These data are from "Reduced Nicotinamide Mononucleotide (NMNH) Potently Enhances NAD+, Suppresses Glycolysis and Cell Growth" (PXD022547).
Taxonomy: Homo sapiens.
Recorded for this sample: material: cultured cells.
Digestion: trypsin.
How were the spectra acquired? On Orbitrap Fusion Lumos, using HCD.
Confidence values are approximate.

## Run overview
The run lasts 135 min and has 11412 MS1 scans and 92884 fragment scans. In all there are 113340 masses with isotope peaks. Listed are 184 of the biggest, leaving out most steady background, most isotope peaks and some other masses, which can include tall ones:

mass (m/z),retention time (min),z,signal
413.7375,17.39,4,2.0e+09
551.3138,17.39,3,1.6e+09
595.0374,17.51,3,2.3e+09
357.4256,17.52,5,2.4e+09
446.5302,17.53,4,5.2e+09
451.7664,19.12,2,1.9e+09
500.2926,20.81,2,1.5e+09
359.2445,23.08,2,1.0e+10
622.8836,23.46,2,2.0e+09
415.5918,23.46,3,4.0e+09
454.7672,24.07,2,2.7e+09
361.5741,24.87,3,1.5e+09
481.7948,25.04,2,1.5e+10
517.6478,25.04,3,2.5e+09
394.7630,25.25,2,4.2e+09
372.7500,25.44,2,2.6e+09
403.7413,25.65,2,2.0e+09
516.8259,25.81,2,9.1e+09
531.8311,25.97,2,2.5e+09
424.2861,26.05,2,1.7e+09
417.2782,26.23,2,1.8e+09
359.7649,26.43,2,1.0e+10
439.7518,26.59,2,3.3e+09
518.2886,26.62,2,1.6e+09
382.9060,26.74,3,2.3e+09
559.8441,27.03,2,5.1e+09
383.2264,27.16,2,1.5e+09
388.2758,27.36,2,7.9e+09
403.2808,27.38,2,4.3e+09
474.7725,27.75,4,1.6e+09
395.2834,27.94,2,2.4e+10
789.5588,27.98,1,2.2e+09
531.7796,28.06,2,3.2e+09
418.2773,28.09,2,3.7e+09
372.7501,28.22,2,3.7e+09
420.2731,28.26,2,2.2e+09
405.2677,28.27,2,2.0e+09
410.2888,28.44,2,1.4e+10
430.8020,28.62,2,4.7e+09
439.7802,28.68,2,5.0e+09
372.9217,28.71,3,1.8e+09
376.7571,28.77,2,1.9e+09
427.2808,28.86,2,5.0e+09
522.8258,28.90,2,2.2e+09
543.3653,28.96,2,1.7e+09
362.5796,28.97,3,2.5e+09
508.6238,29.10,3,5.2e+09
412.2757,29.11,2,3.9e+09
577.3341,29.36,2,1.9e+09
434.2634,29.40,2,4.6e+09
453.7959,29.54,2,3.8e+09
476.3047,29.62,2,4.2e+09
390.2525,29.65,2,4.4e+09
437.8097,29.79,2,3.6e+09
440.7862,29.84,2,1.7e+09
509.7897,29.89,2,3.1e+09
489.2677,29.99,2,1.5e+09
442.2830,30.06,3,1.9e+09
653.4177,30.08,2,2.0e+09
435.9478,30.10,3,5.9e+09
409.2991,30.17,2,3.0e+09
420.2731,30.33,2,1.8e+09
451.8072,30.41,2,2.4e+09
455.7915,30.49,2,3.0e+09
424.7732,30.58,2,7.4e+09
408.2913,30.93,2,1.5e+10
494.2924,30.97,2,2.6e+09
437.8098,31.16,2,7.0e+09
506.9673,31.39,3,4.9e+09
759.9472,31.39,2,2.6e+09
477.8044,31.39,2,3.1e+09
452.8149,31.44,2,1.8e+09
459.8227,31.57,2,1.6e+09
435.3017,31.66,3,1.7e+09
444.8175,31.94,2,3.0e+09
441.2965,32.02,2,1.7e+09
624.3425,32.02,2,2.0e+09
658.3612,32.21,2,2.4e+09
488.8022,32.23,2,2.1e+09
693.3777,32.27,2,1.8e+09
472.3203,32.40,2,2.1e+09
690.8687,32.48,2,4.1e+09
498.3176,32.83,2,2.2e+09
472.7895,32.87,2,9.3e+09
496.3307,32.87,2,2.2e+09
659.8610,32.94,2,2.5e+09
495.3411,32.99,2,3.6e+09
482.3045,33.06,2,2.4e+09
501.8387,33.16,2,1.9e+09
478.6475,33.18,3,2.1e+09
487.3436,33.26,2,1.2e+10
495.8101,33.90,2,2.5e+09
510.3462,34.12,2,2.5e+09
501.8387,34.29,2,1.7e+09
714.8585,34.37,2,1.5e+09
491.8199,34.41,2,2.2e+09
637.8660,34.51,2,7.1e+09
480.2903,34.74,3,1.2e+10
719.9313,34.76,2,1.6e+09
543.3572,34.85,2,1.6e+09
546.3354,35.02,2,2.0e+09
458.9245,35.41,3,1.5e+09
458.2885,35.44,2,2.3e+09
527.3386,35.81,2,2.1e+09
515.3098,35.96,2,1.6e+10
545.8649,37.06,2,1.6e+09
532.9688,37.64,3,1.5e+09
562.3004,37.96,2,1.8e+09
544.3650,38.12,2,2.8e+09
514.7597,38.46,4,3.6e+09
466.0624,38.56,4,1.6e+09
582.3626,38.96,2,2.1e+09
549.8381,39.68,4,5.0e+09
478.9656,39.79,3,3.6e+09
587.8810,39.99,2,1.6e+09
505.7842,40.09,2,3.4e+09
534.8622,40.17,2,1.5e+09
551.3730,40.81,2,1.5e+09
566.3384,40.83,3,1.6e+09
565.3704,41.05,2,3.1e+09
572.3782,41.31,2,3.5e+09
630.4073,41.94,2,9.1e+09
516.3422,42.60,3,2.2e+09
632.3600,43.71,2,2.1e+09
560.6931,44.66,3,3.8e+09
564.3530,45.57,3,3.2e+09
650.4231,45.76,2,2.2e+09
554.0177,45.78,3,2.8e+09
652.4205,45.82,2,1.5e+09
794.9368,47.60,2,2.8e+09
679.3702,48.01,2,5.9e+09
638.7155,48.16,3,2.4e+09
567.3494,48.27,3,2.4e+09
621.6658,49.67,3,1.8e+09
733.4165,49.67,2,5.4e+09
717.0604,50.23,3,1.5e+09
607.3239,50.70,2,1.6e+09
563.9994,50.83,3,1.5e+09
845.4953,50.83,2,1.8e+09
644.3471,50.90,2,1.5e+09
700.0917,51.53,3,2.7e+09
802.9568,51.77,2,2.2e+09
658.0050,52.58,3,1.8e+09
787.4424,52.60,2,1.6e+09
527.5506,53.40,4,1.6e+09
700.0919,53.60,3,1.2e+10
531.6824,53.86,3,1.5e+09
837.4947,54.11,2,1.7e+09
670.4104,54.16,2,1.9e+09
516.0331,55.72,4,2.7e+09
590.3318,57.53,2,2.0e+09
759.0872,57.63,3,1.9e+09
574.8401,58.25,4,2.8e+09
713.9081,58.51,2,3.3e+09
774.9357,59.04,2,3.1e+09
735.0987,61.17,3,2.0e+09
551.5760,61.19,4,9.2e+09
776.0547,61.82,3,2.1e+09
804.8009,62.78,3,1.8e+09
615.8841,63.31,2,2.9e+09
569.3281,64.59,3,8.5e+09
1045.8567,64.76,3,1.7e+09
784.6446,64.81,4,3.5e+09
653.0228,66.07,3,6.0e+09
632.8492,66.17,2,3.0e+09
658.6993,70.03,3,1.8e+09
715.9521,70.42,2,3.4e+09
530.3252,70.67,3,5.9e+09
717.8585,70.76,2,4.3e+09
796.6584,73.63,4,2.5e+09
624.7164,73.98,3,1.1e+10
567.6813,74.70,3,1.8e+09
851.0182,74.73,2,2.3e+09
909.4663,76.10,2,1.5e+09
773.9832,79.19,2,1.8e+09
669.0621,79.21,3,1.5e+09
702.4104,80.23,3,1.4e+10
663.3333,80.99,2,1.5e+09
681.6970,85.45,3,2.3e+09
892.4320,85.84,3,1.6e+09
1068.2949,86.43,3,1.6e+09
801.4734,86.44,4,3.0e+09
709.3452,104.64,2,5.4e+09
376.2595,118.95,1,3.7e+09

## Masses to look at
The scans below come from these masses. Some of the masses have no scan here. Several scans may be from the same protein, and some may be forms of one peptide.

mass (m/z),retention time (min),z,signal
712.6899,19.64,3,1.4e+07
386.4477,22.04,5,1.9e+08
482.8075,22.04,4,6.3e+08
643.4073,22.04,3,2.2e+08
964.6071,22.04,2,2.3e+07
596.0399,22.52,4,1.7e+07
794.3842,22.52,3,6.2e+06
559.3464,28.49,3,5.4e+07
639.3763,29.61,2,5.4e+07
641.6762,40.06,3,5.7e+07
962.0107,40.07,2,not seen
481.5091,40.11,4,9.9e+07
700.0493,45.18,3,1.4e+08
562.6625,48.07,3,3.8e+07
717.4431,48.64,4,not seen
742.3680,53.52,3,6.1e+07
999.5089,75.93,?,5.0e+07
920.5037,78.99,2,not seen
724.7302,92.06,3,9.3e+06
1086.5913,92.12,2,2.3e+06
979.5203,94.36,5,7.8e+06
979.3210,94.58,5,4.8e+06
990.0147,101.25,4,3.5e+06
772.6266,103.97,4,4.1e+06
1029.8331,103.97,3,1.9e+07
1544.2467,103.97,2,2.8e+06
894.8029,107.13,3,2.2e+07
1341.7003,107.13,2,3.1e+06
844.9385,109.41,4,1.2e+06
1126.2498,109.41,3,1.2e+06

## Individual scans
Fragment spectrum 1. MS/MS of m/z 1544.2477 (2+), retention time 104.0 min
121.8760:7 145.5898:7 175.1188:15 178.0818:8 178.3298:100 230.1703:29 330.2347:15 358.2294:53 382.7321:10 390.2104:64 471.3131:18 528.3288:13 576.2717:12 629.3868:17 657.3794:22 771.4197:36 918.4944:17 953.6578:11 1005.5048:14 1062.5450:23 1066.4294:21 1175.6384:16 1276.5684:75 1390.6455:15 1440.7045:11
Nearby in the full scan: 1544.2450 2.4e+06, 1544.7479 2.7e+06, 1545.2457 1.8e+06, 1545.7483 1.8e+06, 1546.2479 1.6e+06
Fragment annotation:
175.1188 y1
230.1703 cleaved tag
330.2347 a1
358.2294 b1
390.2104 y3
471.3131 b2
528.3288 b3
576.2717 y5
629.3868 a4
657.3794 b4
771.4197 b5
918.4944 b6
1005.5048 b7
1062.5450 b8
1066.4294 y9
1175.6384 b9
1276.5684 y11
Plausible peptides:
- (+229.16)-QLGENFSGIYC(+57.02)SLLPLGC(+57.02)WSADSQR (99%)
Protein: Acylamino-acid-releasing enzyme (APEH, P13798)

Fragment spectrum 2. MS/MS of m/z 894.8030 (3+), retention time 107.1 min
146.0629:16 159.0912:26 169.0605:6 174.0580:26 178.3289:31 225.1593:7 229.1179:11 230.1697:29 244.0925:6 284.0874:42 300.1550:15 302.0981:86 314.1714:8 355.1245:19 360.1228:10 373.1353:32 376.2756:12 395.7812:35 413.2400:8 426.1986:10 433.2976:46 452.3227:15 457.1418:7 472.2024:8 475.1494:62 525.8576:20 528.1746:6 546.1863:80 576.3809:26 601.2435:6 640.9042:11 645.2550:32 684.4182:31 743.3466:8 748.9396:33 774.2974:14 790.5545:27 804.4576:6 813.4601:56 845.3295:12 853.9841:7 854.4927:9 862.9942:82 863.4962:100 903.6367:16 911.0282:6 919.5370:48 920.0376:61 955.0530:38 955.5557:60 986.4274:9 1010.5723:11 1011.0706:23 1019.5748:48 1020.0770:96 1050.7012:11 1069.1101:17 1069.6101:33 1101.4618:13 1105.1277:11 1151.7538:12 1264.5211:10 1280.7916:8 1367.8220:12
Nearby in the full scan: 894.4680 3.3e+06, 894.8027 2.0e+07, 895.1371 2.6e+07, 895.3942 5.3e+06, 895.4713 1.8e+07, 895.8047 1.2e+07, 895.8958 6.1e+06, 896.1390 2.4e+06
Fragment annotation:
146.0629 a1
174.0580 b1
229.1179 VE internal
230.1697 cleaved tag
244.0925 GDA internal
284.0874 EGD-18 internal
300.1550 AVE internal
302.0981 EGD internal
314.1714 EAI internal
360.1228 b3
373.1353 EGDA internal
376.2756 y1
395.7812 y3(2+)
413.2400 VEAI internal
433.2976 y2
452.3227 y4(2+)
457.1418 b4-18
475.1494 b4
525.8576 y5(2+)
528.1746 b5-18
546.1863 b5
576.3809 y6(2+)
640.9042 y7(2+)
645.2550 b6
684.4182 y8(2+)
748.9396 y9(2+)
774.2974 b7
790.5545 y3
804.4576 y10-18(2+)
813.4601 y10(2+)
845.3295 b8
853.9841 y11-18(2+)
854.4927 y11-18(2+) 13C
862.9942 y11(2+)
863.4962 y11(2+) 13C
903.6367 y4
911.0282 y12-17(2+)
919.5370 y12(2+)
920.0376 y12(2+) 13C
955.0530 y13(2+)
955.5557 y13(2+) 13C
1010.5723 y14-18(2+)
1011.0706 y14-17(2+)
1019.5748 y14(2+)
1020.0770 y14(2+) 13C
1050.7012 y5
1069.1101 y15(2+)
1069.6101 y15(2+) 13C
1151.7538 y6
1280.7916 y7
1367.8220 y8
Plausible peptides:
- (+42.01)-MEGDAVEAIVEESETFIK(+229.16)GK(+229.16) (99%)
Protein: Transcriptional repressor CTCF (CTCF, P49711)

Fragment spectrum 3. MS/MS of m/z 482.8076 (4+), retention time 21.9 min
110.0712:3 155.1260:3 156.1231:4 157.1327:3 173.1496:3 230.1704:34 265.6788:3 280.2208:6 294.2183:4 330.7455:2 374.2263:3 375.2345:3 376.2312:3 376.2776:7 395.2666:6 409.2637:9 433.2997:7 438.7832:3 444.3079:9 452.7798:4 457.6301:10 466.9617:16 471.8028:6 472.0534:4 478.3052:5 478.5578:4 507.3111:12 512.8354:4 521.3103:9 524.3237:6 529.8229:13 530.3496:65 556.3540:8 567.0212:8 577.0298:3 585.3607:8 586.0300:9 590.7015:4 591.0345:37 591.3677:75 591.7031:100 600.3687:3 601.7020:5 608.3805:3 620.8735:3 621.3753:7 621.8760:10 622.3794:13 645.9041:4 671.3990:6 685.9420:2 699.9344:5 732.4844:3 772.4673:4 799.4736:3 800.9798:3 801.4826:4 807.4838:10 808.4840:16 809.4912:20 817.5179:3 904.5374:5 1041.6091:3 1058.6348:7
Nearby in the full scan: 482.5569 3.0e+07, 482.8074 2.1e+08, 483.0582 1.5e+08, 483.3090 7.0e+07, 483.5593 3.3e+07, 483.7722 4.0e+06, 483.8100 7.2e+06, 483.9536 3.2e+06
Fragment annotation:
110.0712 imm H
230.1704 cleaved tag
265.6788 y3(2+)
294.2183 b1(2+)
376.2776 y1
409.2637 b3(2+)
433.2997 y2
444.3079 y4(2+)
452.7798 b4(2+)
466.9617 b6(3+)
478.3052 p-18(4+)
478.5578 p-18(4+) 13C
512.8354 y5(2+)
521.3103 b5(2+)
530.3496 y3
556.3540 y6(2+)
620.8735 y7(2+)
671.3990 y8(2+)
699.9344 b6(2+)
817.5179 b3
1041.6091 b5
Plausible peptides:
- (+229.16)-K(+229.16)TESHK(+229.16)PGK(+229.16) (99%)
Protein: Histone H2A type 2-B (H2AC21, Q8IUE6)

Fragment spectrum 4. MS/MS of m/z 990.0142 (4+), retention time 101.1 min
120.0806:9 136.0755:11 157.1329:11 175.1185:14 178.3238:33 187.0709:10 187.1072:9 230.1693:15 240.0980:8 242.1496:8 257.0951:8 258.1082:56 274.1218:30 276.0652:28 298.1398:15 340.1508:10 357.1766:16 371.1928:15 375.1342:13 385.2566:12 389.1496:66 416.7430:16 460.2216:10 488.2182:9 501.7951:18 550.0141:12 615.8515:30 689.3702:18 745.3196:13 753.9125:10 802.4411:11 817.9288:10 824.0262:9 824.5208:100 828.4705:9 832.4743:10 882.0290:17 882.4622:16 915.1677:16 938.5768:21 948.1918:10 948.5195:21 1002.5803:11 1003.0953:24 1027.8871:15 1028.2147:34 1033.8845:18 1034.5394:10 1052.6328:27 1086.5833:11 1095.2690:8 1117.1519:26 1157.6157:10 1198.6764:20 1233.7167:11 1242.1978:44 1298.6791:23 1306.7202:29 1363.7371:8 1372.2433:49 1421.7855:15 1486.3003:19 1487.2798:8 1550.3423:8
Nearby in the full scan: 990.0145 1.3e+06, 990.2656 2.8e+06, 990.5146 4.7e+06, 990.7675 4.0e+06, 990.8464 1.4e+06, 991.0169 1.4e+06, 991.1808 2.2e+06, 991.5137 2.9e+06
Fragment annotation:
136.0755 imm Y
175.1185 y1
187.0709 GE internal
230.1693 cleaved tag
240.0980 QE-18 internal
242.1496 IQ internal
258.1082 QE internal
274.1218 b2
276.0652 C(+57.02)D internal
357.1766 QEV internal
371.1928 IQE internal
375.1342 C(+57.02)DV internal
385.2566 y3
389.1496 b3
460.2216 a4
488.2182 b4
550.0141 y10(3+)
745.3196 b7
824.5208 y10(2+)
828.4705 y17(3+)
882.0290 y11(2+)
915.1677 y19(3+)
938.5768 y12(2+)
948.1918 y20(3+)
948.5195 y20(3+) 13C
1003.0953 y13(2+)
1033.8845 y22(3+)
1052.6328 y14(2+)
1095.2690 y24(3+)
1117.1519 y15(2+)
1198.6764 y16(2+)
1242.1978 y17(2+)
1306.7202 y18(2+)
1363.7371 y19-17(2+)
1372.2433 y19(2+)
1421.7855 y20(2+)
1486.3003 y21(2+)
1550.3423 y22(2+)
Plausible peptides:
- LC(+57.02)DVGEAIQEVMESYEVEIDGK(+229.16)TYQVK(+229.16)PIR (99%)
Protein: Methionine aminopeptidase 2 (METAP2, P50579)

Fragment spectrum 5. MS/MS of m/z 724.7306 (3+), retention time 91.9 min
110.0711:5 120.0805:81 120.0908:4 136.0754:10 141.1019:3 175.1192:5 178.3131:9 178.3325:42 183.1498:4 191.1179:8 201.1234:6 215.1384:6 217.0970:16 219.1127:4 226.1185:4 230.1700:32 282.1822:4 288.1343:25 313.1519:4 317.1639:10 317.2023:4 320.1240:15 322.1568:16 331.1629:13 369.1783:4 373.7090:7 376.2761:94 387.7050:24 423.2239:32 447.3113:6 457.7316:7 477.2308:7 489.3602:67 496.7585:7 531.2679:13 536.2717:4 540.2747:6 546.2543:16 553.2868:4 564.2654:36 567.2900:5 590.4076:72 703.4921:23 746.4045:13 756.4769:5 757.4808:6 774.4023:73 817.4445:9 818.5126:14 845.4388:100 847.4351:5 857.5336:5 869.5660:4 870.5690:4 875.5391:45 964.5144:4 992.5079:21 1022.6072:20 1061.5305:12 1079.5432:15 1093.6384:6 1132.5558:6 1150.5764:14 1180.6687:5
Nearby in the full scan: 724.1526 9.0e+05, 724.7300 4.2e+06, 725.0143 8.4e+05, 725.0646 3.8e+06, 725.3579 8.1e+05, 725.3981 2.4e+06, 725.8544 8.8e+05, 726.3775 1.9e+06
Fragment annotation:
120.0805 imm F
191.1179 AF-28 internal
215.1384 LT internal
219.1127 AF internal
230.1700 cleaved tag
282.1822 PLA internal
317.2023 b1
320.1240 FGD internal
376.2761 y1
477.2308 b2
489.3602 y2
536.2717 a3
546.2543 b3-18
564.2654 b3
590.4076 y3
703.4921 y4
746.4045 a5
774.4023 b5
817.4445 a6
818.5126 y5
845.4388 b6
857.5336 y6-18
875.5391 y6
964.5144 a7
992.5079 b7
1022.6072 y7
1061.5305 b8-18
1079.5432 b8
1093.6384 y8
1132.5558 b9-18
1150.5764 b9
1180.6687 y9
Plausible peptides:
- (+229.16)-SC(+57.02)SPLAFSAFGDLTIK(+229.16) (99%)
Protein: Multivesicular body subunit 12A (MVB12A, Q96EY5)

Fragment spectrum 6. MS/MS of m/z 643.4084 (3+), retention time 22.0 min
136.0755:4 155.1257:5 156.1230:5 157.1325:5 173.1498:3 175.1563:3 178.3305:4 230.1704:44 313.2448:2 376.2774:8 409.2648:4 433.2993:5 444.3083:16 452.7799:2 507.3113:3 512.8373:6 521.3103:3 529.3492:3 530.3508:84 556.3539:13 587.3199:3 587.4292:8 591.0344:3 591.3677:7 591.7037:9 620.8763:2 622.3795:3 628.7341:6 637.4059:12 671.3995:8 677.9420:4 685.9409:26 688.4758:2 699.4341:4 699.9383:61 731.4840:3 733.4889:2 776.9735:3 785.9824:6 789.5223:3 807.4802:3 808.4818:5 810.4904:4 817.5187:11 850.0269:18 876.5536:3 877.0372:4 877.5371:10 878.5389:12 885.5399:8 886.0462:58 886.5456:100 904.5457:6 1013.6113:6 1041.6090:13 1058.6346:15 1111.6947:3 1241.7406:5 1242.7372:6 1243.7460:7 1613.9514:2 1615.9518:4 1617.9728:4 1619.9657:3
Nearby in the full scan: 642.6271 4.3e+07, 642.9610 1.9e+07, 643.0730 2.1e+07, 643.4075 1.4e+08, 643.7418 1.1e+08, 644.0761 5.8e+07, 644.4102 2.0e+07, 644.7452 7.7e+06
Same neutral mass as scan 3, at another charge and at about the same time. Shared peaks include that scan's y1, y2, y3, y4(2+), y5(2+), y6(2+), y7(2+) and y8(2+).
Fragment annotation:
230.1704 cleaved tag
376.2774 y1
409.2648 b3(2+)
433.2993 y2
444.3083 y4(2+)
452.7799 b4(2+)
512.8373 y5(2+)
521.3103 b5(2+)
530.3508 y3
556.3539 y6(2+)
587.4292 b1
620.8763 y7(2+)
637.4059 p-18(3+)
671.3995 y8(2+)
688.4758 b2
699.9383 b6(2+)
776.9735 b8(2+)
789.5223 a3
817.5187 b3
876.5536 a4
886.5456 b4-18
904.5457 b4
1013.6113 a5
1041.6090 b5
1111.6947 y6
Plausible peptides:
- (+229.16)-K(+229.16)TESHK(+229.16)PGK(+229.16) (99%)
Protein: Histone H2A type 2-B (H2AC21, Q8IUE6)

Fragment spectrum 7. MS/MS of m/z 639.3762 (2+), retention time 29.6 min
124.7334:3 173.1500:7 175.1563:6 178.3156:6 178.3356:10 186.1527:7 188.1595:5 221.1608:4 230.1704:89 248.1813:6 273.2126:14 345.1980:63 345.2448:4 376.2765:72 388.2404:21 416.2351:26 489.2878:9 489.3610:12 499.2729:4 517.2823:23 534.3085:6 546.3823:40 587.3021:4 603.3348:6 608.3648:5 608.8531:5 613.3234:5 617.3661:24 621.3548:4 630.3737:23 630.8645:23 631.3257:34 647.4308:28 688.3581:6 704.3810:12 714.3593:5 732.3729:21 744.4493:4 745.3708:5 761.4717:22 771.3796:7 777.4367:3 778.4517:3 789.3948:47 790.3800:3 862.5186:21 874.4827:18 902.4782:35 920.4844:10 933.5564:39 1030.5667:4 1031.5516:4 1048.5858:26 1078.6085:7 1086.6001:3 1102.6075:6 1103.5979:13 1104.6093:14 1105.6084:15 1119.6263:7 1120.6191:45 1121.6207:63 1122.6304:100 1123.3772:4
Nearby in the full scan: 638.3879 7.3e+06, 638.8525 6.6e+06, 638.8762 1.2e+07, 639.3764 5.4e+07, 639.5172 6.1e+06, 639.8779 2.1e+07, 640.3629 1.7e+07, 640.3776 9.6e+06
Fragment annotation:
230.1704 cleaved tag
345.1980 b1
376.2765 y1
388.2404 a2
416.2351 b2
489.2878 a3
489.3610 y2
499.2729 b3-18
517.2823 b3
546.3823 y3
603.3348 a4
630.3737 p-18(2+)
630.8645 p-17(2+)
631.3257 b4
647.4308 y4
704.3810 a5
714.3593 b5-18
732.3729 b5
744.4493 y5-17
761.4717 y5
771.3796 b6-18
789.3948 b6
862.5186 y6
874.4827 a7
902.4782 b7
933.5564 y7
Plausible peptides:
- (+229.16)-DATNTGIK(+229.16) (99%)
Protein: Methionine aminopeptidase 2 (METAP2, P50579)

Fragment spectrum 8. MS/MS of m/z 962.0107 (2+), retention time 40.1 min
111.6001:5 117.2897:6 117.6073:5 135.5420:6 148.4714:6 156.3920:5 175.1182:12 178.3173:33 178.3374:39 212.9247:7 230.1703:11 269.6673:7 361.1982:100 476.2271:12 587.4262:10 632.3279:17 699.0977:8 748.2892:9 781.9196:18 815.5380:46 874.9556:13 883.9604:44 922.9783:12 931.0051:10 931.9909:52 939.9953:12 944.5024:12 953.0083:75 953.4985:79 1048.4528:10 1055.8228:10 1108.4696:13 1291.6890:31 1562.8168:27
Fragment annotation:
175.1182 y1
230.1703 cleaved tag
361.1982 y2
476.2271 y3
587.4262 b1
632.3279 y4
781.9196 b9(2+)
815.5380 b3
874.9556 b10(2+)
953.0083 p-18(2+)
953.4985 p-17(2+)
1108.4696 y8
1291.6890 b7
1562.8168 b9
Plausible peptides:
- (+229.16)-K(+229.16)LDEMTDRDWR (99%)
Protein: Probable ATP-dependent RNA helicase DDX23 (DDX23, Q9BUQ8)

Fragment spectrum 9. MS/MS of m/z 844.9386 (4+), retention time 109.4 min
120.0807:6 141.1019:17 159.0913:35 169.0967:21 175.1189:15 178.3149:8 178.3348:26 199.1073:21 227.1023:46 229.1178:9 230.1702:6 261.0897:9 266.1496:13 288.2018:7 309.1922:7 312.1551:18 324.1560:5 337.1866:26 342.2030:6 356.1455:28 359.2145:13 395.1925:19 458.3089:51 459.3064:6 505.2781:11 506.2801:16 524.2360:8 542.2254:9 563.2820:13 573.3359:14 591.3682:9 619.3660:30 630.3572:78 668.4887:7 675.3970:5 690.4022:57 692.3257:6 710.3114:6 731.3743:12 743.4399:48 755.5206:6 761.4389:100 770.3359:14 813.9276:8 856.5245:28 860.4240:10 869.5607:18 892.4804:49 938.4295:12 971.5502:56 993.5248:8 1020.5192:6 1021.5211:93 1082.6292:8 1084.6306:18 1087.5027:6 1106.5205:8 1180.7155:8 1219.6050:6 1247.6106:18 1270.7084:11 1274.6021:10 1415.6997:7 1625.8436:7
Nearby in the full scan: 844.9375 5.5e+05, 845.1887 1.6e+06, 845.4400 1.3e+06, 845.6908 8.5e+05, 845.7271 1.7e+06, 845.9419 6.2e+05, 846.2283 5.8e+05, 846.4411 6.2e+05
Fragment annotation:
120.0807 imm F
141.1019 PA-28 internal
159.0913 imm W
169.0967 PA internal
175.1189 y1
199.1073 EP-28 internal
227.1023 EP internal
229.1178 LD internal
230.1702 cleaved tag
261.0897 ME internal
266.1496 PAP internal
288.2018 y2
324.1560 PEP internal
337.1866 PAPA internal
342.2030 LDI internal
356.1455 EPE internal
359.2145 b1
395.1925 PEPA internal
458.3089 y4
505.2781 PAPAPA internal
506.2801 b2
524.2360 PAPEE internal
542.2254 PEEW internal
563.2820 PEPAPA internal
573.3359 y5
591.3682 a3
619.3660 b3
630.3572 y6
690.4022 b4
710.3114 PAPEEW internal
743.4399 y7
761.4389 b5
770.3359 PEEWLD internal
856.5245 y8
892.4804 b6
971.5502 y9
993.5248 a7
1021.5211 b7
1084.6306 y10
1247.6106 b9
1270.7084 y11
1415.6997 b11
1625.8436 y14
Plausible peptides:
- (+229.16)-EFLAAMEPEPAPAPAPEEWLDILGN(+0.98)GLLR (99%)
Protein: Peptidyl-prolyl cis-trans isomerase FKBP8 (FKBP8, Q14318)

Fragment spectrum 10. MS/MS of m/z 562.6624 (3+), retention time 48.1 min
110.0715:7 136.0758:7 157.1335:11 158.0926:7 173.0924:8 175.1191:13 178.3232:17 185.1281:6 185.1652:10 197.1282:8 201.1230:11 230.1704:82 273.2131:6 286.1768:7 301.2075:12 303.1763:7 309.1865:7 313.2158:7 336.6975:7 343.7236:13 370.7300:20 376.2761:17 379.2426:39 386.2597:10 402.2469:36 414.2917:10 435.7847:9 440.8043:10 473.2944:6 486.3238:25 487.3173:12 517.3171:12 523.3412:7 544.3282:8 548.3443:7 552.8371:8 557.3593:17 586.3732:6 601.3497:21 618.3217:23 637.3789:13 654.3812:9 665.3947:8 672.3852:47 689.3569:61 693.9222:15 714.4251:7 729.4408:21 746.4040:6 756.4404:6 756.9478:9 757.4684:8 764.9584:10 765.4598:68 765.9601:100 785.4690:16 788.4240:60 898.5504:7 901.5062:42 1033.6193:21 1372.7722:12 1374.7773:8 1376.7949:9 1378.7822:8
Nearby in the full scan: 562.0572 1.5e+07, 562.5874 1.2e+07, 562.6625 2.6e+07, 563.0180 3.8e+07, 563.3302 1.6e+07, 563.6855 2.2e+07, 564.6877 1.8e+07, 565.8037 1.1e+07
Fragment annotation:
158.0926 y1-17
175.1191 y1
230.1704 cleaved tag
303.1763 y3
336.6975 b5(2+)
402.2469 y4
486.3238 GAK(+229.16) internal
544.3282 AK(+229.16)D internal
557.3593 b4
586.3732 K(+229.16)DI internal
601.3497 GAK(+229.16)D internal
618.3217 y6
654.3812 b5-18
672.3852 b5
689.3569 y7
756.4404 b14(2+)
756.9478 b14(2+) 13C
785.4690 b6
788.4240 y8
898.5504 b7
901.5062 y9
Plausible peptides:
- AGAK(+229.16)DILVATDVAGR (98%)
Protein: Probable ATP-dependent RNA helicase DDX23 (DDX23, Q9BUQ8)

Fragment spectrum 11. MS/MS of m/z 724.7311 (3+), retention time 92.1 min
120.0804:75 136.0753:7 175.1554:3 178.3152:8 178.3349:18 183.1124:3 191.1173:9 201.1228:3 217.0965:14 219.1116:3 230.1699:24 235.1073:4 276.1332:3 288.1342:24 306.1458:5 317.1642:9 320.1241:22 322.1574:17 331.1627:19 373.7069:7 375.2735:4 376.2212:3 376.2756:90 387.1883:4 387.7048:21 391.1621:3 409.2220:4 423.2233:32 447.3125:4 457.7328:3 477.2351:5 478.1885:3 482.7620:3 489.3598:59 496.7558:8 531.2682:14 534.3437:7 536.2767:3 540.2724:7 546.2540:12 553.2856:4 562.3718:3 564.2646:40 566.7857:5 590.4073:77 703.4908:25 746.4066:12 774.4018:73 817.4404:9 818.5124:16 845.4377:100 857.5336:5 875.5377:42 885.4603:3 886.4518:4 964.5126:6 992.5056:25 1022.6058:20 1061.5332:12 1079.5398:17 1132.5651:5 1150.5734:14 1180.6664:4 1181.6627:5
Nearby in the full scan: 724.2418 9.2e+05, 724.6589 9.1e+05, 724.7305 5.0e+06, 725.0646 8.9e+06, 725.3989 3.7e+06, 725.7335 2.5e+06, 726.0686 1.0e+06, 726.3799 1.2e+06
Same precursor as scan 5 and at about the same time. The peaks in common include that scan's y1, y2, y3, y4, y5, y6, y7 and y9.
Fragment annotation:
120.0804 imm F
191.1173 AF-28 internal
217.0965 FS-18 internal
219.1116 AF internal
230.1699 cleaved tag
235.1073 FS internal
276.1332 AFG internal
288.1342 AFS-18 internal
306.1458 AFS internal
320.1241 FGD internal
376.2756 y1
387.1883 GDLT internal
391.1621 AFGD internal
477.2351 b2
489.3598 y2
546.2540 b3-18
564.2646 b3
590.4073 y3
703.4908 y4
746.4066 a5
774.4018 b5
817.4404 a6
818.5124 y5
845.4377 b6
857.5336 y6-18
875.5377 y6
964.5126 a7
992.5056 b7
1022.6058 y7
1061.5332 b8-18
1079.5398 b8
1132.5651 b9-18
1150.5734 b9
1180.6664 y9
1181.6627 y9 13C
Plausible peptides:
- (+229.16)-SC(+57.02)SPLAFSAFGDLTIK(+229.16) (99%)
Protein: Multivesicular body subunit 12A (MVB12A, Q96EY5)

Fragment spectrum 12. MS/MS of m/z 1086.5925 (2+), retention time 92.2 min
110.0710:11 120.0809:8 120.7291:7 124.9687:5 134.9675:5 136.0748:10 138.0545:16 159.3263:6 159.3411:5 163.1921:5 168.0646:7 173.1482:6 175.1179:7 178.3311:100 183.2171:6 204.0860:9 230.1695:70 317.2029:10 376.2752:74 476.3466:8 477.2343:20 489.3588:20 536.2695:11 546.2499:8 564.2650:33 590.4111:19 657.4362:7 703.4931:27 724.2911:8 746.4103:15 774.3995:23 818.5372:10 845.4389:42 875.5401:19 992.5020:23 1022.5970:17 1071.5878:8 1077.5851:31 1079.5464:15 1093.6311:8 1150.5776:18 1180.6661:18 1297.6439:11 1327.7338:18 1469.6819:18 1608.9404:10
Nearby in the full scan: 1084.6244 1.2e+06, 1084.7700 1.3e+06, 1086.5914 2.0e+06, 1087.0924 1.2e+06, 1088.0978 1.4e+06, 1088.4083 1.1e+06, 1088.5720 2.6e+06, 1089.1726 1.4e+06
The same neutral mass as scan 5, in a different charge state and at about the same time. Recurring here: scan 5's y1, y2, y3, y4, y6, y7, y8 and y9.
Fragment annotation:
120.0809 imm F
230.1695 cleaved tag
317.2029 b1
376.2752 y1
477.2343 b2
489.3588 y2
536.2695 a3
546.2499 b3-18
564.2650 b3
590.4111 y3
703.4931 y4
746.4103 a5
774.3995 b5
845.4389 b6
875.5401 y6
992.5020 b7
1022.5970 y7
1077.5851 p-18(2+)
1079.5464 b8
1093.6311 y8
1150.5776 b9
1180.6661 y9
1297.6439 b10
1327.7338 y10
1469.6819 b12
1608.9404 y13
Plausible peptides:
- (+229.16)-SC(+57.02)SPLAFSAFGDLTIK(+229.16) (99%)
Protein: Multivesicular body subunit 12A (MVB12A, Q96EY5)

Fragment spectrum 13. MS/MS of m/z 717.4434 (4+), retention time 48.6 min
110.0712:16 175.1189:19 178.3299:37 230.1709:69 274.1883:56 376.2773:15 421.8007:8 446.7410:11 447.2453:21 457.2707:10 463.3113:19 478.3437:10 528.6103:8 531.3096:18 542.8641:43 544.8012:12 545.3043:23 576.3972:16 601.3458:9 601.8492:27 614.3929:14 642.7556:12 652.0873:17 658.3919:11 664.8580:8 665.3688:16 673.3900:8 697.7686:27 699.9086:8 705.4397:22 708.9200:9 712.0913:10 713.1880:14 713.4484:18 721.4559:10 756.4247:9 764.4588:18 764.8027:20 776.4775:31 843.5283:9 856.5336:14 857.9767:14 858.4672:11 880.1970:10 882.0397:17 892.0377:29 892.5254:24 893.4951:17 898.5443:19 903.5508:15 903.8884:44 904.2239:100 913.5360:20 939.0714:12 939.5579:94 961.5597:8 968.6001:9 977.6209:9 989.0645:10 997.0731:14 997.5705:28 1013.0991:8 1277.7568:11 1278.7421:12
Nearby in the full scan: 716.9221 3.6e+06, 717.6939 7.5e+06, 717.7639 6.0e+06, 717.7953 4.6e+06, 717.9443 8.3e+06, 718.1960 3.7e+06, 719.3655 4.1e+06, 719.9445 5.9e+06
Fragment annotation:
110.0712 imm H
230.1709 cleaved tag
376.2773 y1
421.8007 b4(2+)
457.2707 y6(2+)
463.3113 y2
478.3437 b5(2+)
542.8641 b6(2+)
576.3972 y3
614.3929 b11(3+)
652.0873 b12(3+)
697.7686 b13(3+)
705.4397 y4
713.1880 p-17(4+)
721.4559 b14(3+)
764.4588 b15(3+)
776.4775 y5
892.0377 y12(2+)
913.5360 y6
977.6209 b12(2+)
1013.0991 y14(2+)
Plausible peptides:
- (+229.16)-AALK(+229.16)LEPSNK(+229.16)TIHAELSK(+229.16) (99%)
Protein: Peptidyl-prolyl cis-trans isomerase FKBP8 (FKBP8, Q14318)

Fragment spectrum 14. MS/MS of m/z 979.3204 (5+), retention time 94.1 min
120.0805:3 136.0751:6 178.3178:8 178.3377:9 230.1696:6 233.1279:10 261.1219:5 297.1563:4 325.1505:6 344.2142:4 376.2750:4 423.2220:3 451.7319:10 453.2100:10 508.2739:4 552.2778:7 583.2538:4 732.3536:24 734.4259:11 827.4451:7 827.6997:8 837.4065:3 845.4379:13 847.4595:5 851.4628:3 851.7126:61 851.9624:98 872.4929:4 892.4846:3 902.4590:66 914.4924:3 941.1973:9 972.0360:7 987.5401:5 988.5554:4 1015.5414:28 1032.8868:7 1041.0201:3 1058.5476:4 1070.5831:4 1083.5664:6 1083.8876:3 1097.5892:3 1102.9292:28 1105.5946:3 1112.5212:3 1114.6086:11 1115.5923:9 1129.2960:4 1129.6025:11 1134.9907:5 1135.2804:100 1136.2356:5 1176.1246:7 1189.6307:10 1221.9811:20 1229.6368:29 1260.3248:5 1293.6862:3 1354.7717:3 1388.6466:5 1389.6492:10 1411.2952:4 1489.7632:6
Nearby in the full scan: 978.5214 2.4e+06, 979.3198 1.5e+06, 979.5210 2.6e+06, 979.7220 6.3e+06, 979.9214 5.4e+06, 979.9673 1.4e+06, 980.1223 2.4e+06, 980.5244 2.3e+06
Fragment annotation:
120.0805 imm F
136.0751 imm Y
230.1696 cleaved tag
233.1279 PY-28 internal
261.1219 PY internal
344.2142 b1
376.2750 y1
583.2538 PPLC(+57.02)D internal
732.3536 b4
734.4259 y10(2+)
845.4379 b5
872.4929 y12(2+)
902.4590 b6
941.1973 y20(3+)
972.0360 y14(2+)
1015.5414 b7
1032.8868 y22(3+)
1070.5831 y23(3+)
1097.5892 b8-17
1102.9292 y24(3+)
1114.6086 b8
1135.2804 y25(3+)
1176.1246 y18(2+)
1189.6307 y26(3+)
1221.9811 y27(3+)
1229.6368 b9
1260.3248 y28(3+)
1411.2952 y20(2+)
1489.7632 b11
Plausible peptides:
- (+229.16)-NLC(+57.02)DLGIVDPYPPLC(+57.02)DIK(+229.16)GSYTAQFEHTILLRPTC(+57.02)K(+229.16) (99%)
Protein: Methionine aminopeptidase 2 (METAP2, P50579)

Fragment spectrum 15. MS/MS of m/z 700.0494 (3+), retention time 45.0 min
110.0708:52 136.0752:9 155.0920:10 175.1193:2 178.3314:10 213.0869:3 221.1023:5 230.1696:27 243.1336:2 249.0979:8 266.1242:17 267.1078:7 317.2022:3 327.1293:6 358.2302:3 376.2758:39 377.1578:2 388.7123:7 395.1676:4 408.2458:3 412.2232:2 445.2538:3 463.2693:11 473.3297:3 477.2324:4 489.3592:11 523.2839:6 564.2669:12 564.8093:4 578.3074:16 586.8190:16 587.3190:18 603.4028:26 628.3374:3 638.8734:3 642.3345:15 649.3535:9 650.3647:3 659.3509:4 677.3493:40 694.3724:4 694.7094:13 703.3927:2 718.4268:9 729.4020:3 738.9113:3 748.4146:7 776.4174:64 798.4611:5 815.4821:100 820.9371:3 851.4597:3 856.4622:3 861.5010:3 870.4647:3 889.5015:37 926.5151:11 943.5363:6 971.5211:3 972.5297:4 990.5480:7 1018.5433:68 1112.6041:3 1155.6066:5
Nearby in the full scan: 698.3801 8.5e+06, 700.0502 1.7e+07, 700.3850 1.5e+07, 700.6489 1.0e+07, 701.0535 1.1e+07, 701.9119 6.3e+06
Fragment annotation:
110.0708 imm H
213.0869 PD internal
230.1696 cleaved tag
243.1336 LE internal
249.0979 EH-18 internal
266.1242 HQ internal
267.1078 EH internal
317.2022 b1
327.1293 PDN internal
376.2758 y1
377.1578 EHQ-18 internal
395.1676 EHQ internal
408.2458 y5(2+)
463.2693 y6-18(2+)
477.2324 b2
489.3592 y2
564.2669 b3
578.3074 b8(2+)
603.4028 y3
642.3345 b9(2+)
649.3535 a4
677.3493 b4
694.3724 p-17(3+)
718.4268 y4
776.4174 b5
798.4611 y5-17
815.4821 y5
861.5010 a6
889.5015 b6
926.5151 y6-17
943.5363 y6
990.5480 a7
1018.5433 b7
1155.6066 b8
Plausible peptides:
- (+229.16)-SC(+57.02)SLVLEHQPDNIK(+229.16) (99%)
Protein: Peptidyl-prolyl cis-trans isomerase FKBP8 (FKBP8, Q14318)

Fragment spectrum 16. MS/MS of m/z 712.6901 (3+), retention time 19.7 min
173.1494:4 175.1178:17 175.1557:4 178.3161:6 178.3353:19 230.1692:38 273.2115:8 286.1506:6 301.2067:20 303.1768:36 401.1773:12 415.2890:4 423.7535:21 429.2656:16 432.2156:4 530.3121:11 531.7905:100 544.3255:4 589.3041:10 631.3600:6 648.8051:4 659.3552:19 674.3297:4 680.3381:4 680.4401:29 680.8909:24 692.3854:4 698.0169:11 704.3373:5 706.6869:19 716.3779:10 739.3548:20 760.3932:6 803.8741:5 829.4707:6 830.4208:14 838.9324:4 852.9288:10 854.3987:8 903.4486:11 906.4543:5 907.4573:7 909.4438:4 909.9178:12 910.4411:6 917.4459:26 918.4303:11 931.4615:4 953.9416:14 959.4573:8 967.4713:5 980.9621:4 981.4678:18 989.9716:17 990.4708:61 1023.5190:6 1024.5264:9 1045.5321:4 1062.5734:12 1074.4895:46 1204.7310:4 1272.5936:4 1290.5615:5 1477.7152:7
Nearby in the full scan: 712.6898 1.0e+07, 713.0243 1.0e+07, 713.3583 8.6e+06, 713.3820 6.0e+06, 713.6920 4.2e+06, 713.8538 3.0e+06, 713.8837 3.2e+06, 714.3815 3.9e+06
Fragment annotation:
175.1178 y1
230.1692 cleaved tag
273.2115 a1
286.1506 y2-17
301.2067 b1
303.1768 y2
415.2890 GK(+229.16) internal
423.7535 y5(2+)
429.2656 b2
432.2156 y3
530.3121 b3
531.7905 y7(2+)
544.3255 EGK(+229.16) internal
589.3041 y8(2+)
631.3600 a4
659.3552 b4
706.6869 p-18(3+)
716.3779 b5
739.3548 y11(2+)
803.8741 y12(2+)
829.4707 y5-17
830.4208 b6
852.9288 b12(2+)
854.3987 y13(2+)
909.9178 y14-17(2+)
917.4459 b13(2+)
918.4303 y14(2+)
931.4615 a7
959.4573 b7
981.4678 b14(2+)
1062.5734 y7
1074.4895 b8
1290.5615 b10
1477.7152 y11
Plausible peptides:
- (+229.16)-AQTEGNEDSEGK(+229.16)EQR (99%)
Protein: StAR-related lipid transfer protein 7, mitochondrial (STARD7, Q9NQZ5)

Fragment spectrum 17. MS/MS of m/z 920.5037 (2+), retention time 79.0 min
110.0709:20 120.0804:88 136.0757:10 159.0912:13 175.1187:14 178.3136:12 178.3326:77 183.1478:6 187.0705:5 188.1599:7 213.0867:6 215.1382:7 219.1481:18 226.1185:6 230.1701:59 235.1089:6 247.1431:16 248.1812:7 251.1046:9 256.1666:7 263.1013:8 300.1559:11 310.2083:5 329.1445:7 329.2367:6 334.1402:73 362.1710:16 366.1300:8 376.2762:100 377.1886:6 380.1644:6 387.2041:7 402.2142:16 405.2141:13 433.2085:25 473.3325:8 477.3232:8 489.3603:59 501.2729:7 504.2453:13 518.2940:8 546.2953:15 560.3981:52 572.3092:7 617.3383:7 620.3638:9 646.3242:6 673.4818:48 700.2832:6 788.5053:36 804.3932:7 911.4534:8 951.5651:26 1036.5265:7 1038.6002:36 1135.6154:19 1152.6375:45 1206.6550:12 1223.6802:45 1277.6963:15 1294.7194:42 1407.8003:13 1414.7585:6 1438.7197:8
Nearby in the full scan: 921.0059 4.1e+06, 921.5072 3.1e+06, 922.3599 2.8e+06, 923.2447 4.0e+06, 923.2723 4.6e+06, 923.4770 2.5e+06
Fragment annotation:
120.0804 imm F
136.0757 imm Y
187.0705 b2
219.1481 FV-28 internal
230.1701 cleaved tag
235.1089 DF-28 internal
247.1431 FV internal
251.1046 SY internal
256.1666 LAA internal
263.1013 DF internal
300.1559 DLA internal
334.1402 b3
362.1710 DFV internal
366.1300 SYD internal
376.2762 y1
405.2141 a4
433.2085 b4
489.3603 y2
518.2940 a5
546.2953 b5
560.3981 y3
617.3383 b6
673.4818 y4
788.5053 y5
951.5651 y6
1038.6002 y7
1135.6154 y8-17
1152.6375 y8
1206.6550 y9-17
1223.6802 y9
1277.6963 y10-17
1294.7194 y10
1407.8003 y11
Plausible peptides:
- ADFVLAANSYDLAIK(+229.16) (99%)
Protein: Peptidyl-prolyl cis-trans isomerase FKBP8 (FKBP8, Q14318)

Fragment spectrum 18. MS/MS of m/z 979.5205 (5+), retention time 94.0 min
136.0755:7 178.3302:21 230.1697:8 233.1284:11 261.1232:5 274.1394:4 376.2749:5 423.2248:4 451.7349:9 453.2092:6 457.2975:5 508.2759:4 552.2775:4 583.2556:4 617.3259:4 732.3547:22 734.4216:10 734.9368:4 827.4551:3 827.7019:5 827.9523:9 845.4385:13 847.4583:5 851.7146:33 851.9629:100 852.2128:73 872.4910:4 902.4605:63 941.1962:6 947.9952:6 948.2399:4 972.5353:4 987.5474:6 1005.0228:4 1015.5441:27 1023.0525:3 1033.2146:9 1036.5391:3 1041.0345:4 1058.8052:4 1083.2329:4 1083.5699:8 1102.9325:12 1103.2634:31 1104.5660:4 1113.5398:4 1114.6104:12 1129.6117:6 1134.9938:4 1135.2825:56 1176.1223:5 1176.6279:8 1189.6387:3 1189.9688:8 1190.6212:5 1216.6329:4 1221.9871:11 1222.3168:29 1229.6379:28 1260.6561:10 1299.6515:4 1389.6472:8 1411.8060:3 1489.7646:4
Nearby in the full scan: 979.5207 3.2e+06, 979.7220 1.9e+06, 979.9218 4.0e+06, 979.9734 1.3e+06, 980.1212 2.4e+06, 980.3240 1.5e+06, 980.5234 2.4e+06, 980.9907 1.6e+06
Fragment annotation:
136.0755 imm Y
230.1697 cleaved tag
376.2749 y1
457.2975 b2
583.2556 PPLC(+57.02)D internal
617.3259 b3
732.3547 b4
845.4385 b5
872.4910 y12(2+)
902.4605 b6
941.1962 y20(3+)
987.5474 a7
1015.5441 b7
1102.9325 y24(3+)
1103.2634 y24(3+) 13C
1114.6104 b8
1135.2825 y25(3+)
1176.1223 y18(2+)
1176.6279 y18(2+) 13C
1189.6387 y26(3+)
1189.9688 y26(3+) 13C
1221.9871 y27(3+)
1222.3168 y27(3+) 13C
1229.6379 b9
1489.7646 b11
Plausible peptides:
- (+229.16)-NLC(+57.02)DLGIVDPYPPLC(+57.02)DIK(+229.16)GSYTAQFEHTILLRPTC(+57.02)K(+229.16) via the M+1 peak (85%)
Protein: Methionine aminopeptidase 2 (METAP2, P50579)

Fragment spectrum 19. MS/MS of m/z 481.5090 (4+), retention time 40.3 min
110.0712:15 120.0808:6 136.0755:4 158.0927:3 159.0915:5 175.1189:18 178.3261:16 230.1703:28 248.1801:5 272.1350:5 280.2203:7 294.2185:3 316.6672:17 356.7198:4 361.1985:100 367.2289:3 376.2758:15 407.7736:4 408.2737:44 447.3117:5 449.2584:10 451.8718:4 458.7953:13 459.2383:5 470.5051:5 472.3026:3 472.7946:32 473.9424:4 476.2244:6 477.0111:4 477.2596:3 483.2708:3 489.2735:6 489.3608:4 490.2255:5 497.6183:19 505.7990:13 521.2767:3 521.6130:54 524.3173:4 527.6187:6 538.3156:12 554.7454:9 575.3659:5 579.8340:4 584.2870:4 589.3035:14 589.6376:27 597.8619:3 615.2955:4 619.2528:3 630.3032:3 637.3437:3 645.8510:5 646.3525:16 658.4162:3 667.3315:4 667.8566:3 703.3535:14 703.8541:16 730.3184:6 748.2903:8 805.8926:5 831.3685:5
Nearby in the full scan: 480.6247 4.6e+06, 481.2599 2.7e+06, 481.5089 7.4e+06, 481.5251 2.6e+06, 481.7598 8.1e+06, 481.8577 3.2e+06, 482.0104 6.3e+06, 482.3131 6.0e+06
The same neutral mass as scan 8, at another charge and at about the same time. The peaks in common include that scan's y1, y2 and y3.
Fragment annotation:
158.0927 y1-17
159.0915 imm W
175.1189 y1
230.1703 cleaved tag
272.1350 DR internal
294.2185 b1(2+)
316.6672 y4(2+)
361.1985 y2
408.2737 b3(2+)
472.7946 b4(2+)
476.2244 y3
477.0111 p-18(4+)
477.2596 p-18(4+) 13C
483.2708 b8(3+)
490.2255 y7(2+)
521.6130 b9(3+)
538.3156 b5(2+)
554.7454 y8(2+)
579.8340 b6-18(2+)
615.2955 y4-17
637.3437 b7-18(2+)
646.3525 b7(2+)
831.3685 y6-17
Plausible peptides:
- (+229.16)-K(+229.16)LDEMTDRDWR (99%)
Protein: Probable ATP-dependent RNA helicase DDX23 (DDX23, Q9BUQ8)

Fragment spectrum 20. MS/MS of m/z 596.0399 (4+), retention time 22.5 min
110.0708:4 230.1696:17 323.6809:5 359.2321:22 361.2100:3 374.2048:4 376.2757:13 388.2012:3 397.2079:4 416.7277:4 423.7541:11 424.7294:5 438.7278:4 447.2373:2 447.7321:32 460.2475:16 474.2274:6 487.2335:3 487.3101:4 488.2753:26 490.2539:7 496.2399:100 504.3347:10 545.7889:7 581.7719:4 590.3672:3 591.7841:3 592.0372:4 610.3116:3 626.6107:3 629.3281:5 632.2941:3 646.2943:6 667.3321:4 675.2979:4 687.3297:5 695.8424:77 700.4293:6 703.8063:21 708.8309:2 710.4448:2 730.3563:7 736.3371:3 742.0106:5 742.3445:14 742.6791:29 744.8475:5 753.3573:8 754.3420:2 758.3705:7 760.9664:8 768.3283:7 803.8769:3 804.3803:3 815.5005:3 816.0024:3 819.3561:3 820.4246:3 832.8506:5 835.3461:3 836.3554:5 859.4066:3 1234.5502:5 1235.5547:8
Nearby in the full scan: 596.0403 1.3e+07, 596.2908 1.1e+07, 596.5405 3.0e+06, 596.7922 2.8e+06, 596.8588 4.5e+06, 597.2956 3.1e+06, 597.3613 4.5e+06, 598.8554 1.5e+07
Fragment annotation:
230.1696 cleaved tag
323.6809 b3(2+)
359.2321 y4(2+)
361.2100 b1
376.2757 y1
388.2012 b4(2+)
423.7541 y5(2+)
438.7278 b5(2+)
487.2335 b6-18(2+)
487.3101 y2-17
488.2753 y6(2+)
490.2539 b2
496.2399 b6(2+)
504.3347 y2
545.7889 y7(2+)
581.7719 b8(2+)
591.7841 p-17(4+)
592.0372 p-17(4+) 13C
610.3116 y8(2+)
626.6107 b14(3+)
629.3281 b3-17
646.2943 b9(2+)
667.3321 y9(2+)
687.3297 y10-17(2+)
695.8424 y10(2+)
700.4293 y4-17
703.8063 b10(2+)
744.8475 y11-17(2+)
753.3573 y11(2+)
758.3705 b4-17
768.3283 b11(2+)
803.8769 y12(2+)
804.3803 y12(2+) 13C
832.8506 b12(2+)
Plausible peptides:
- (+229.16)-MERETN(+0.98)GNEDEEGRQK(+229.16) (99%)
Protein: Probable ATP-dependent RNA helicase DDX23 (DDX23, Q9BUQ8)

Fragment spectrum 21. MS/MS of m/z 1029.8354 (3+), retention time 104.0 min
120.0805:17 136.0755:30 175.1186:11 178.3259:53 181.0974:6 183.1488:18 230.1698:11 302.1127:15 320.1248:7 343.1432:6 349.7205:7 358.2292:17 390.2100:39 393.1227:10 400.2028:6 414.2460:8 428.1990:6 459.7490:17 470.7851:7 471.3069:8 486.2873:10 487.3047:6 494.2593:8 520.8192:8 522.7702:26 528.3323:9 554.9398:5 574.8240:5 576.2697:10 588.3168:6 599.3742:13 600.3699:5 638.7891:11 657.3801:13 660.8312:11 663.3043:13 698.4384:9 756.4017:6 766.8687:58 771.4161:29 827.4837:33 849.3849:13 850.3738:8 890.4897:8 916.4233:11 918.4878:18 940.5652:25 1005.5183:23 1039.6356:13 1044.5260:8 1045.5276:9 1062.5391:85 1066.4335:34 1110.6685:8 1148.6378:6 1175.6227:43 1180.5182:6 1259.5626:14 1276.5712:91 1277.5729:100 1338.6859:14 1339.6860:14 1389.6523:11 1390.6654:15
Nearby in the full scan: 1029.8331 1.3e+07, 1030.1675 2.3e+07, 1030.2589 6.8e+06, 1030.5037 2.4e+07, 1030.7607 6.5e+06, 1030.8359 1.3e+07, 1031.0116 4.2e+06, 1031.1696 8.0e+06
Same neutral mass as scan 1, at another charge and at about the same time. Shared peaks include scan 1's b7, b8, b9, y1, y3, y5, y9 and y11.
Fragment annotation:
120.0805 imm F
136.0755 imm Y
175.1186 y1
230.1698 cleaved tag
358.2292 b1
390.2100 y3
471.3069 b2
528.3323 b3
576.2697 y5
638.7891 y11(2+)
657.3801 b4
663.3043 y6
771.4161 b5
849.3849 y7
890.4897 a6
918.4878 b6
1005.5183 b7
1044.5260 b8-18
1045.5276 b8-18 13C
1062.5391 b8
1066.4335 y9
1175.6227 b9
1276.5712 y11
1277.5729 y11 13C
1338.6859 b10
1339.6860 b10 13C
1389.6523 y12
1390.6654 y12 13C
Plausible peptides:
- (+229.16)-QLGENFSGIYC(+57.02)SLLPLGC(+57.02)WSADSQR (99%)
Protein: Acylamino-acid-releasing enzyme (APEH, P13798)
Probable co-eluting peptide: (+229.16)-QQLVELVAEQADLEQTFNPSDPDC(+57.02)VDRLLQC(+57.02)TR, 4+, precursor 1030.01. Ions: b2 486.2873, b3 599.3742, b4 698.4384, b5 827.4837, b6 940.5652, b7 1039.6356, b8 1110.6685

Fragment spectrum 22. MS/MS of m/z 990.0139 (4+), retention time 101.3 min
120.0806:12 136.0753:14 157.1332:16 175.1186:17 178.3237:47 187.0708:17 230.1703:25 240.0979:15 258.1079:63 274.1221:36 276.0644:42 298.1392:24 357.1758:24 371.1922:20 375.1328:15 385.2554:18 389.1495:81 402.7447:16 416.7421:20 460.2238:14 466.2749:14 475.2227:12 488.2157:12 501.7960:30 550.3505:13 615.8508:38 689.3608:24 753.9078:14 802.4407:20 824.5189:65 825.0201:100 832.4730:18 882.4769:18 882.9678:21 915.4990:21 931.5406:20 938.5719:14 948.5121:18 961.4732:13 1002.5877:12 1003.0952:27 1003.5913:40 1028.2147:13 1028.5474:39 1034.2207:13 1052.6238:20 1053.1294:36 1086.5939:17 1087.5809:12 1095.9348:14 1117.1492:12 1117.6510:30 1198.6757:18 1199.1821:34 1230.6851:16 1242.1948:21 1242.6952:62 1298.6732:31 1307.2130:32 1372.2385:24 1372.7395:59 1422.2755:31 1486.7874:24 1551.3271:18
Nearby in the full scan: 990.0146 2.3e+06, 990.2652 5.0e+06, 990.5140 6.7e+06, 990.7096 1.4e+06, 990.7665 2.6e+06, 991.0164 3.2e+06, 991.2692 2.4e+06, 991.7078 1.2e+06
The same precursor as scan 4 and at about the same time. The peaks in common include scan 4's y10(2+), y12(2+), y13(2+), y14(2+), y15(2+), y16(2+), y17(2+) and y19(2+).
Fragment annotation:
136.0753 imm Y
175.1186 y1
230.1703 cleaved tag
240.0979 GEA-18 internal
258.1079 GEA internal
274.1221 b2
357.1758 QEV internal
371.1922 IQE internal
375.1328 C(+57.02)DV internal
385.2554 y3
389.1495 b3
460.2238 a4
488.2157 b4
824.5189 y10(2+)
825.0201 y10(2+) 13C
938.5719 y12(2+)
1003.0952 y13(2+)
1003.5913 y13(2+) 13C
1052.6238 y14(2+)
1053.1294 y14(2+) 13C
1117.1492 y15(2+)
1117.6510 y15(2+) 13C
1198.6757 y16(2+)
1199.1821 y16(2+) 13C
1242.1948 y17(2+)
1372.2385 y19(2+)
1372.7395 y19(2+) 13C
Plausible peptides:
- LC(+57.02)DVGEAIQEVMESYEVEIDGK(+229.16)TYQVK(+229.16)PIR (90%)
Protein: Methionine aminopeptidase 2 (METAP2, P50579)

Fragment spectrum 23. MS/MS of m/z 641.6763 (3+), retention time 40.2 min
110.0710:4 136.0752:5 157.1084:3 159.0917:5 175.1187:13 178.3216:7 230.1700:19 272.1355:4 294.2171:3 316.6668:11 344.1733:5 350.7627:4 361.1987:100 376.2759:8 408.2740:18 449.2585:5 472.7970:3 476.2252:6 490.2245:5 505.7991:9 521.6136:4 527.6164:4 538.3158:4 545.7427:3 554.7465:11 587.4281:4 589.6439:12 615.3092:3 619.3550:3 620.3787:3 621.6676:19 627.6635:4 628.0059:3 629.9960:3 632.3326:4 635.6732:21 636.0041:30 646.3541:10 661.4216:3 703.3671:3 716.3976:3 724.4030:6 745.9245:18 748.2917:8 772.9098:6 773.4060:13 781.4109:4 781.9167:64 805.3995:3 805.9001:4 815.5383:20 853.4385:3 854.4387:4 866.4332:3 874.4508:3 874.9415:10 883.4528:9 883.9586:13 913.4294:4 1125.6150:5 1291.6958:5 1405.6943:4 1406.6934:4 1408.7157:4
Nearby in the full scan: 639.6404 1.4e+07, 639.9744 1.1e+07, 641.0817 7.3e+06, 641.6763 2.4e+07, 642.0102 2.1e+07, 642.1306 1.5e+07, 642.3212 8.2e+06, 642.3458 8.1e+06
Same neutral mass as scan 19, in a different charge state and at about the same time. Recurring here: scan 19's b5(2+), b7(2+), y1, y2, y3, y4(2+), y7(2+) and y8(2+).
Fragment annotation:
157.1084 y1-18
159.0917 imm W
175.1187 y1
230.1700 cleaved tag
272.1355 DR internal
294.2171 b1(2+)
316.6668 y4(2+)
344.1733 y2-17
350.7627 b2(2+)
361.1987 y2
408.2740 b3(2+)
472.7970 b4(2+)
476.2252 y3
490.2245 y7(2+)
538.3158 b5(2+)
545.7427 y8-18(2+)
554.7465 y8(2+)
587.4281 b1
632.3326 y4
635.6732 p-18(3+)
636.0041 p-17(3+)
646.3541 b7(2+)
724.4030 b8(2+)
772.9098 b9-18(2+)
773.4060 b9-17(2+)
781.9167 b9(2+)
815.5383 b3
1291.6958 b7
Plausible peptides:
- (+229.16)-K(+229.16)LDEMTDRDWR (99%)
Protein: Probable ATP-dependent RNA helicase DDX23 (DDX23, Q9BUQ8)

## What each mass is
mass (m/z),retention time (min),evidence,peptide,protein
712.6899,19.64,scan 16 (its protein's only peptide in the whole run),(+229.16)-AQTEGNEDSEGK(+229.16)EQR,STARD7 (rests on one peptide)
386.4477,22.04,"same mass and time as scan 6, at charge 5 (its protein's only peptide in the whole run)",(+229.16)-K(+229.16)TESHK(+229.16)PGK(+229.16),H2AC21 (rests on one peptide)
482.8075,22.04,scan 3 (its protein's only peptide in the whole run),(+229.16)-K(+229.16)TESHK(+229.16)PGK(+229.16),H2AC21 (rests on one peptide)
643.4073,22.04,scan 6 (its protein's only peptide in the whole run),(+229.16)-K(+229.16)TESHK(+229.16)PGK(+229.16),H2AC21 (rests on one peptide)
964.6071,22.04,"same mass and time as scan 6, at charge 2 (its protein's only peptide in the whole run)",(+229.16)-K(+229.16)TESHK(+229.16)PGK(+229.16),H2AC21 (rests on one peptide)
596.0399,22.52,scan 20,(+229.16)-MERETN(+0.98)GNEDEEGRQK(+229.16),DDX23
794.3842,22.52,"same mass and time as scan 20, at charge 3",(+229.16)-MERETN(+0.98)GNEDEEGRQK(+229.16),DDX23
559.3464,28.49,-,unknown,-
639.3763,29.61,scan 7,(+229.16)-DATNTGIK(+229.16),METAP2
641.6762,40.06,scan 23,(+229.16)-K(+229.16)LDEMTDRDWR,DDX23
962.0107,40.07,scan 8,(+229.16)-K(+229.16)LDEMTDRDWR,DDX23
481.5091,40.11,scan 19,(+229.16)-K(+229.16)LDEMTDRDWR,DDX23
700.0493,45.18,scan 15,(+229.16)-SC(+57.02)SLVLEHQPDNIK(+229.16),FKBP8
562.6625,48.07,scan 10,AGAK(+229.16)DILVATDVAGR,DDX23
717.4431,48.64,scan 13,(+229.16)-AALK(+229.16)LEPSNK(+229.16)TIHAELSK(+229.16),FKBP8
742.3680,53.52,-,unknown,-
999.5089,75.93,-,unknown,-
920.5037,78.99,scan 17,ADFVLAANSYDLAIK(+229.16),FKBP8
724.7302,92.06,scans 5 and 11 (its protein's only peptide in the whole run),(+229.16)-SC(+57.02)SPLAFSAFGDLTIK(+229.16),MVB12A (rests on one peptide)
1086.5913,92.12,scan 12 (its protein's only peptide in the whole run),(+229.16)-SC(+57.02)SPLAFSAFGDLTIK(+229.16),MVB12A (rests on one peptide)
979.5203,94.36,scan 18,(+229.16)-NLC(+57.02)DLGIVDPYPPLC(+57.02)DIK(+229.16)GSYTAQFEHTILLRPTC(+57.02)K(+229.16) via the M+1 peak,METAP2
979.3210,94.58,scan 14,(+229.16)-NLC(+57.02)DLGIVDPYPPLC(+57.02)DIK(+229.16)GSYTAQFEHTILLRPTC(+57.02)K(+229.16),METAP2
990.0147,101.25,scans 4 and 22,LC(+57.02)DVGEAIQEVMESYEVEIDGK(+229.16)TYQVK(+229.16)PIR,METAP2
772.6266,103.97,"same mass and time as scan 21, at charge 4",(+229.16)-QLGENFSGIYC(+57.02)SLLPLGC(+57.02)WSADSQR,APEH
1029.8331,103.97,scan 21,(+229.16)-QLGENFSGIYC(+57.02)SLLPLGC(+57.02)WSADSQR,APEH
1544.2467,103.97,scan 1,(+229.16)-QLGENFSGIYC(+57.02)SLLPLGC(+57.02)WSADSQR,APEH
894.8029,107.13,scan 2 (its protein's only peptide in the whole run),(+42.01)-MEGDAVEAIVEESETFIK(+229.16)GK(+229.16),CTCF (rests on one peptide)
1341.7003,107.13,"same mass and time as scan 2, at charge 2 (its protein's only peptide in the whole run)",(+42.01)-MEGDAVEAIVEESETFIK(+229.16)GK(+229.16),CTCF (rests on one peptide)
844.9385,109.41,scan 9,(+229.16)-EFLAAMEPEPAPAPAPEEWLDILGN(+0.98)GLLR,FKBP8
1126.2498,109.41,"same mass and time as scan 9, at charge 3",(+229.16)-EFLAAMEPEPAPAPAPEEWLDILGN(+0.98)GLLR,FKBP8

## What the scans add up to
- Scans 4, 7, 14, 18 and 22: 3 peptides of Methionine aminopeptidase 2 (METAP2, P50579). These scans cover residues 282-289, 297-326 and 434-469 of its 478 residues.
- Scans 8, 10, 19, 20 and 23: 3 peptides of Probable ATP-dependent RNA helicase DDX23 (DDX23, Q9BUQ8). These scans cover residues 221-236, 361-371 and 712-726 of its 820 residues.
- Scans 9, 13, 15 and 17: 4 peptides of Peptidyl-prolyl cis-trans isomerase FKBP8 (FKBP8, Q14318). These scans cover residues 75-103, 235-249, 294-307 and 331-348 of its 412 residues.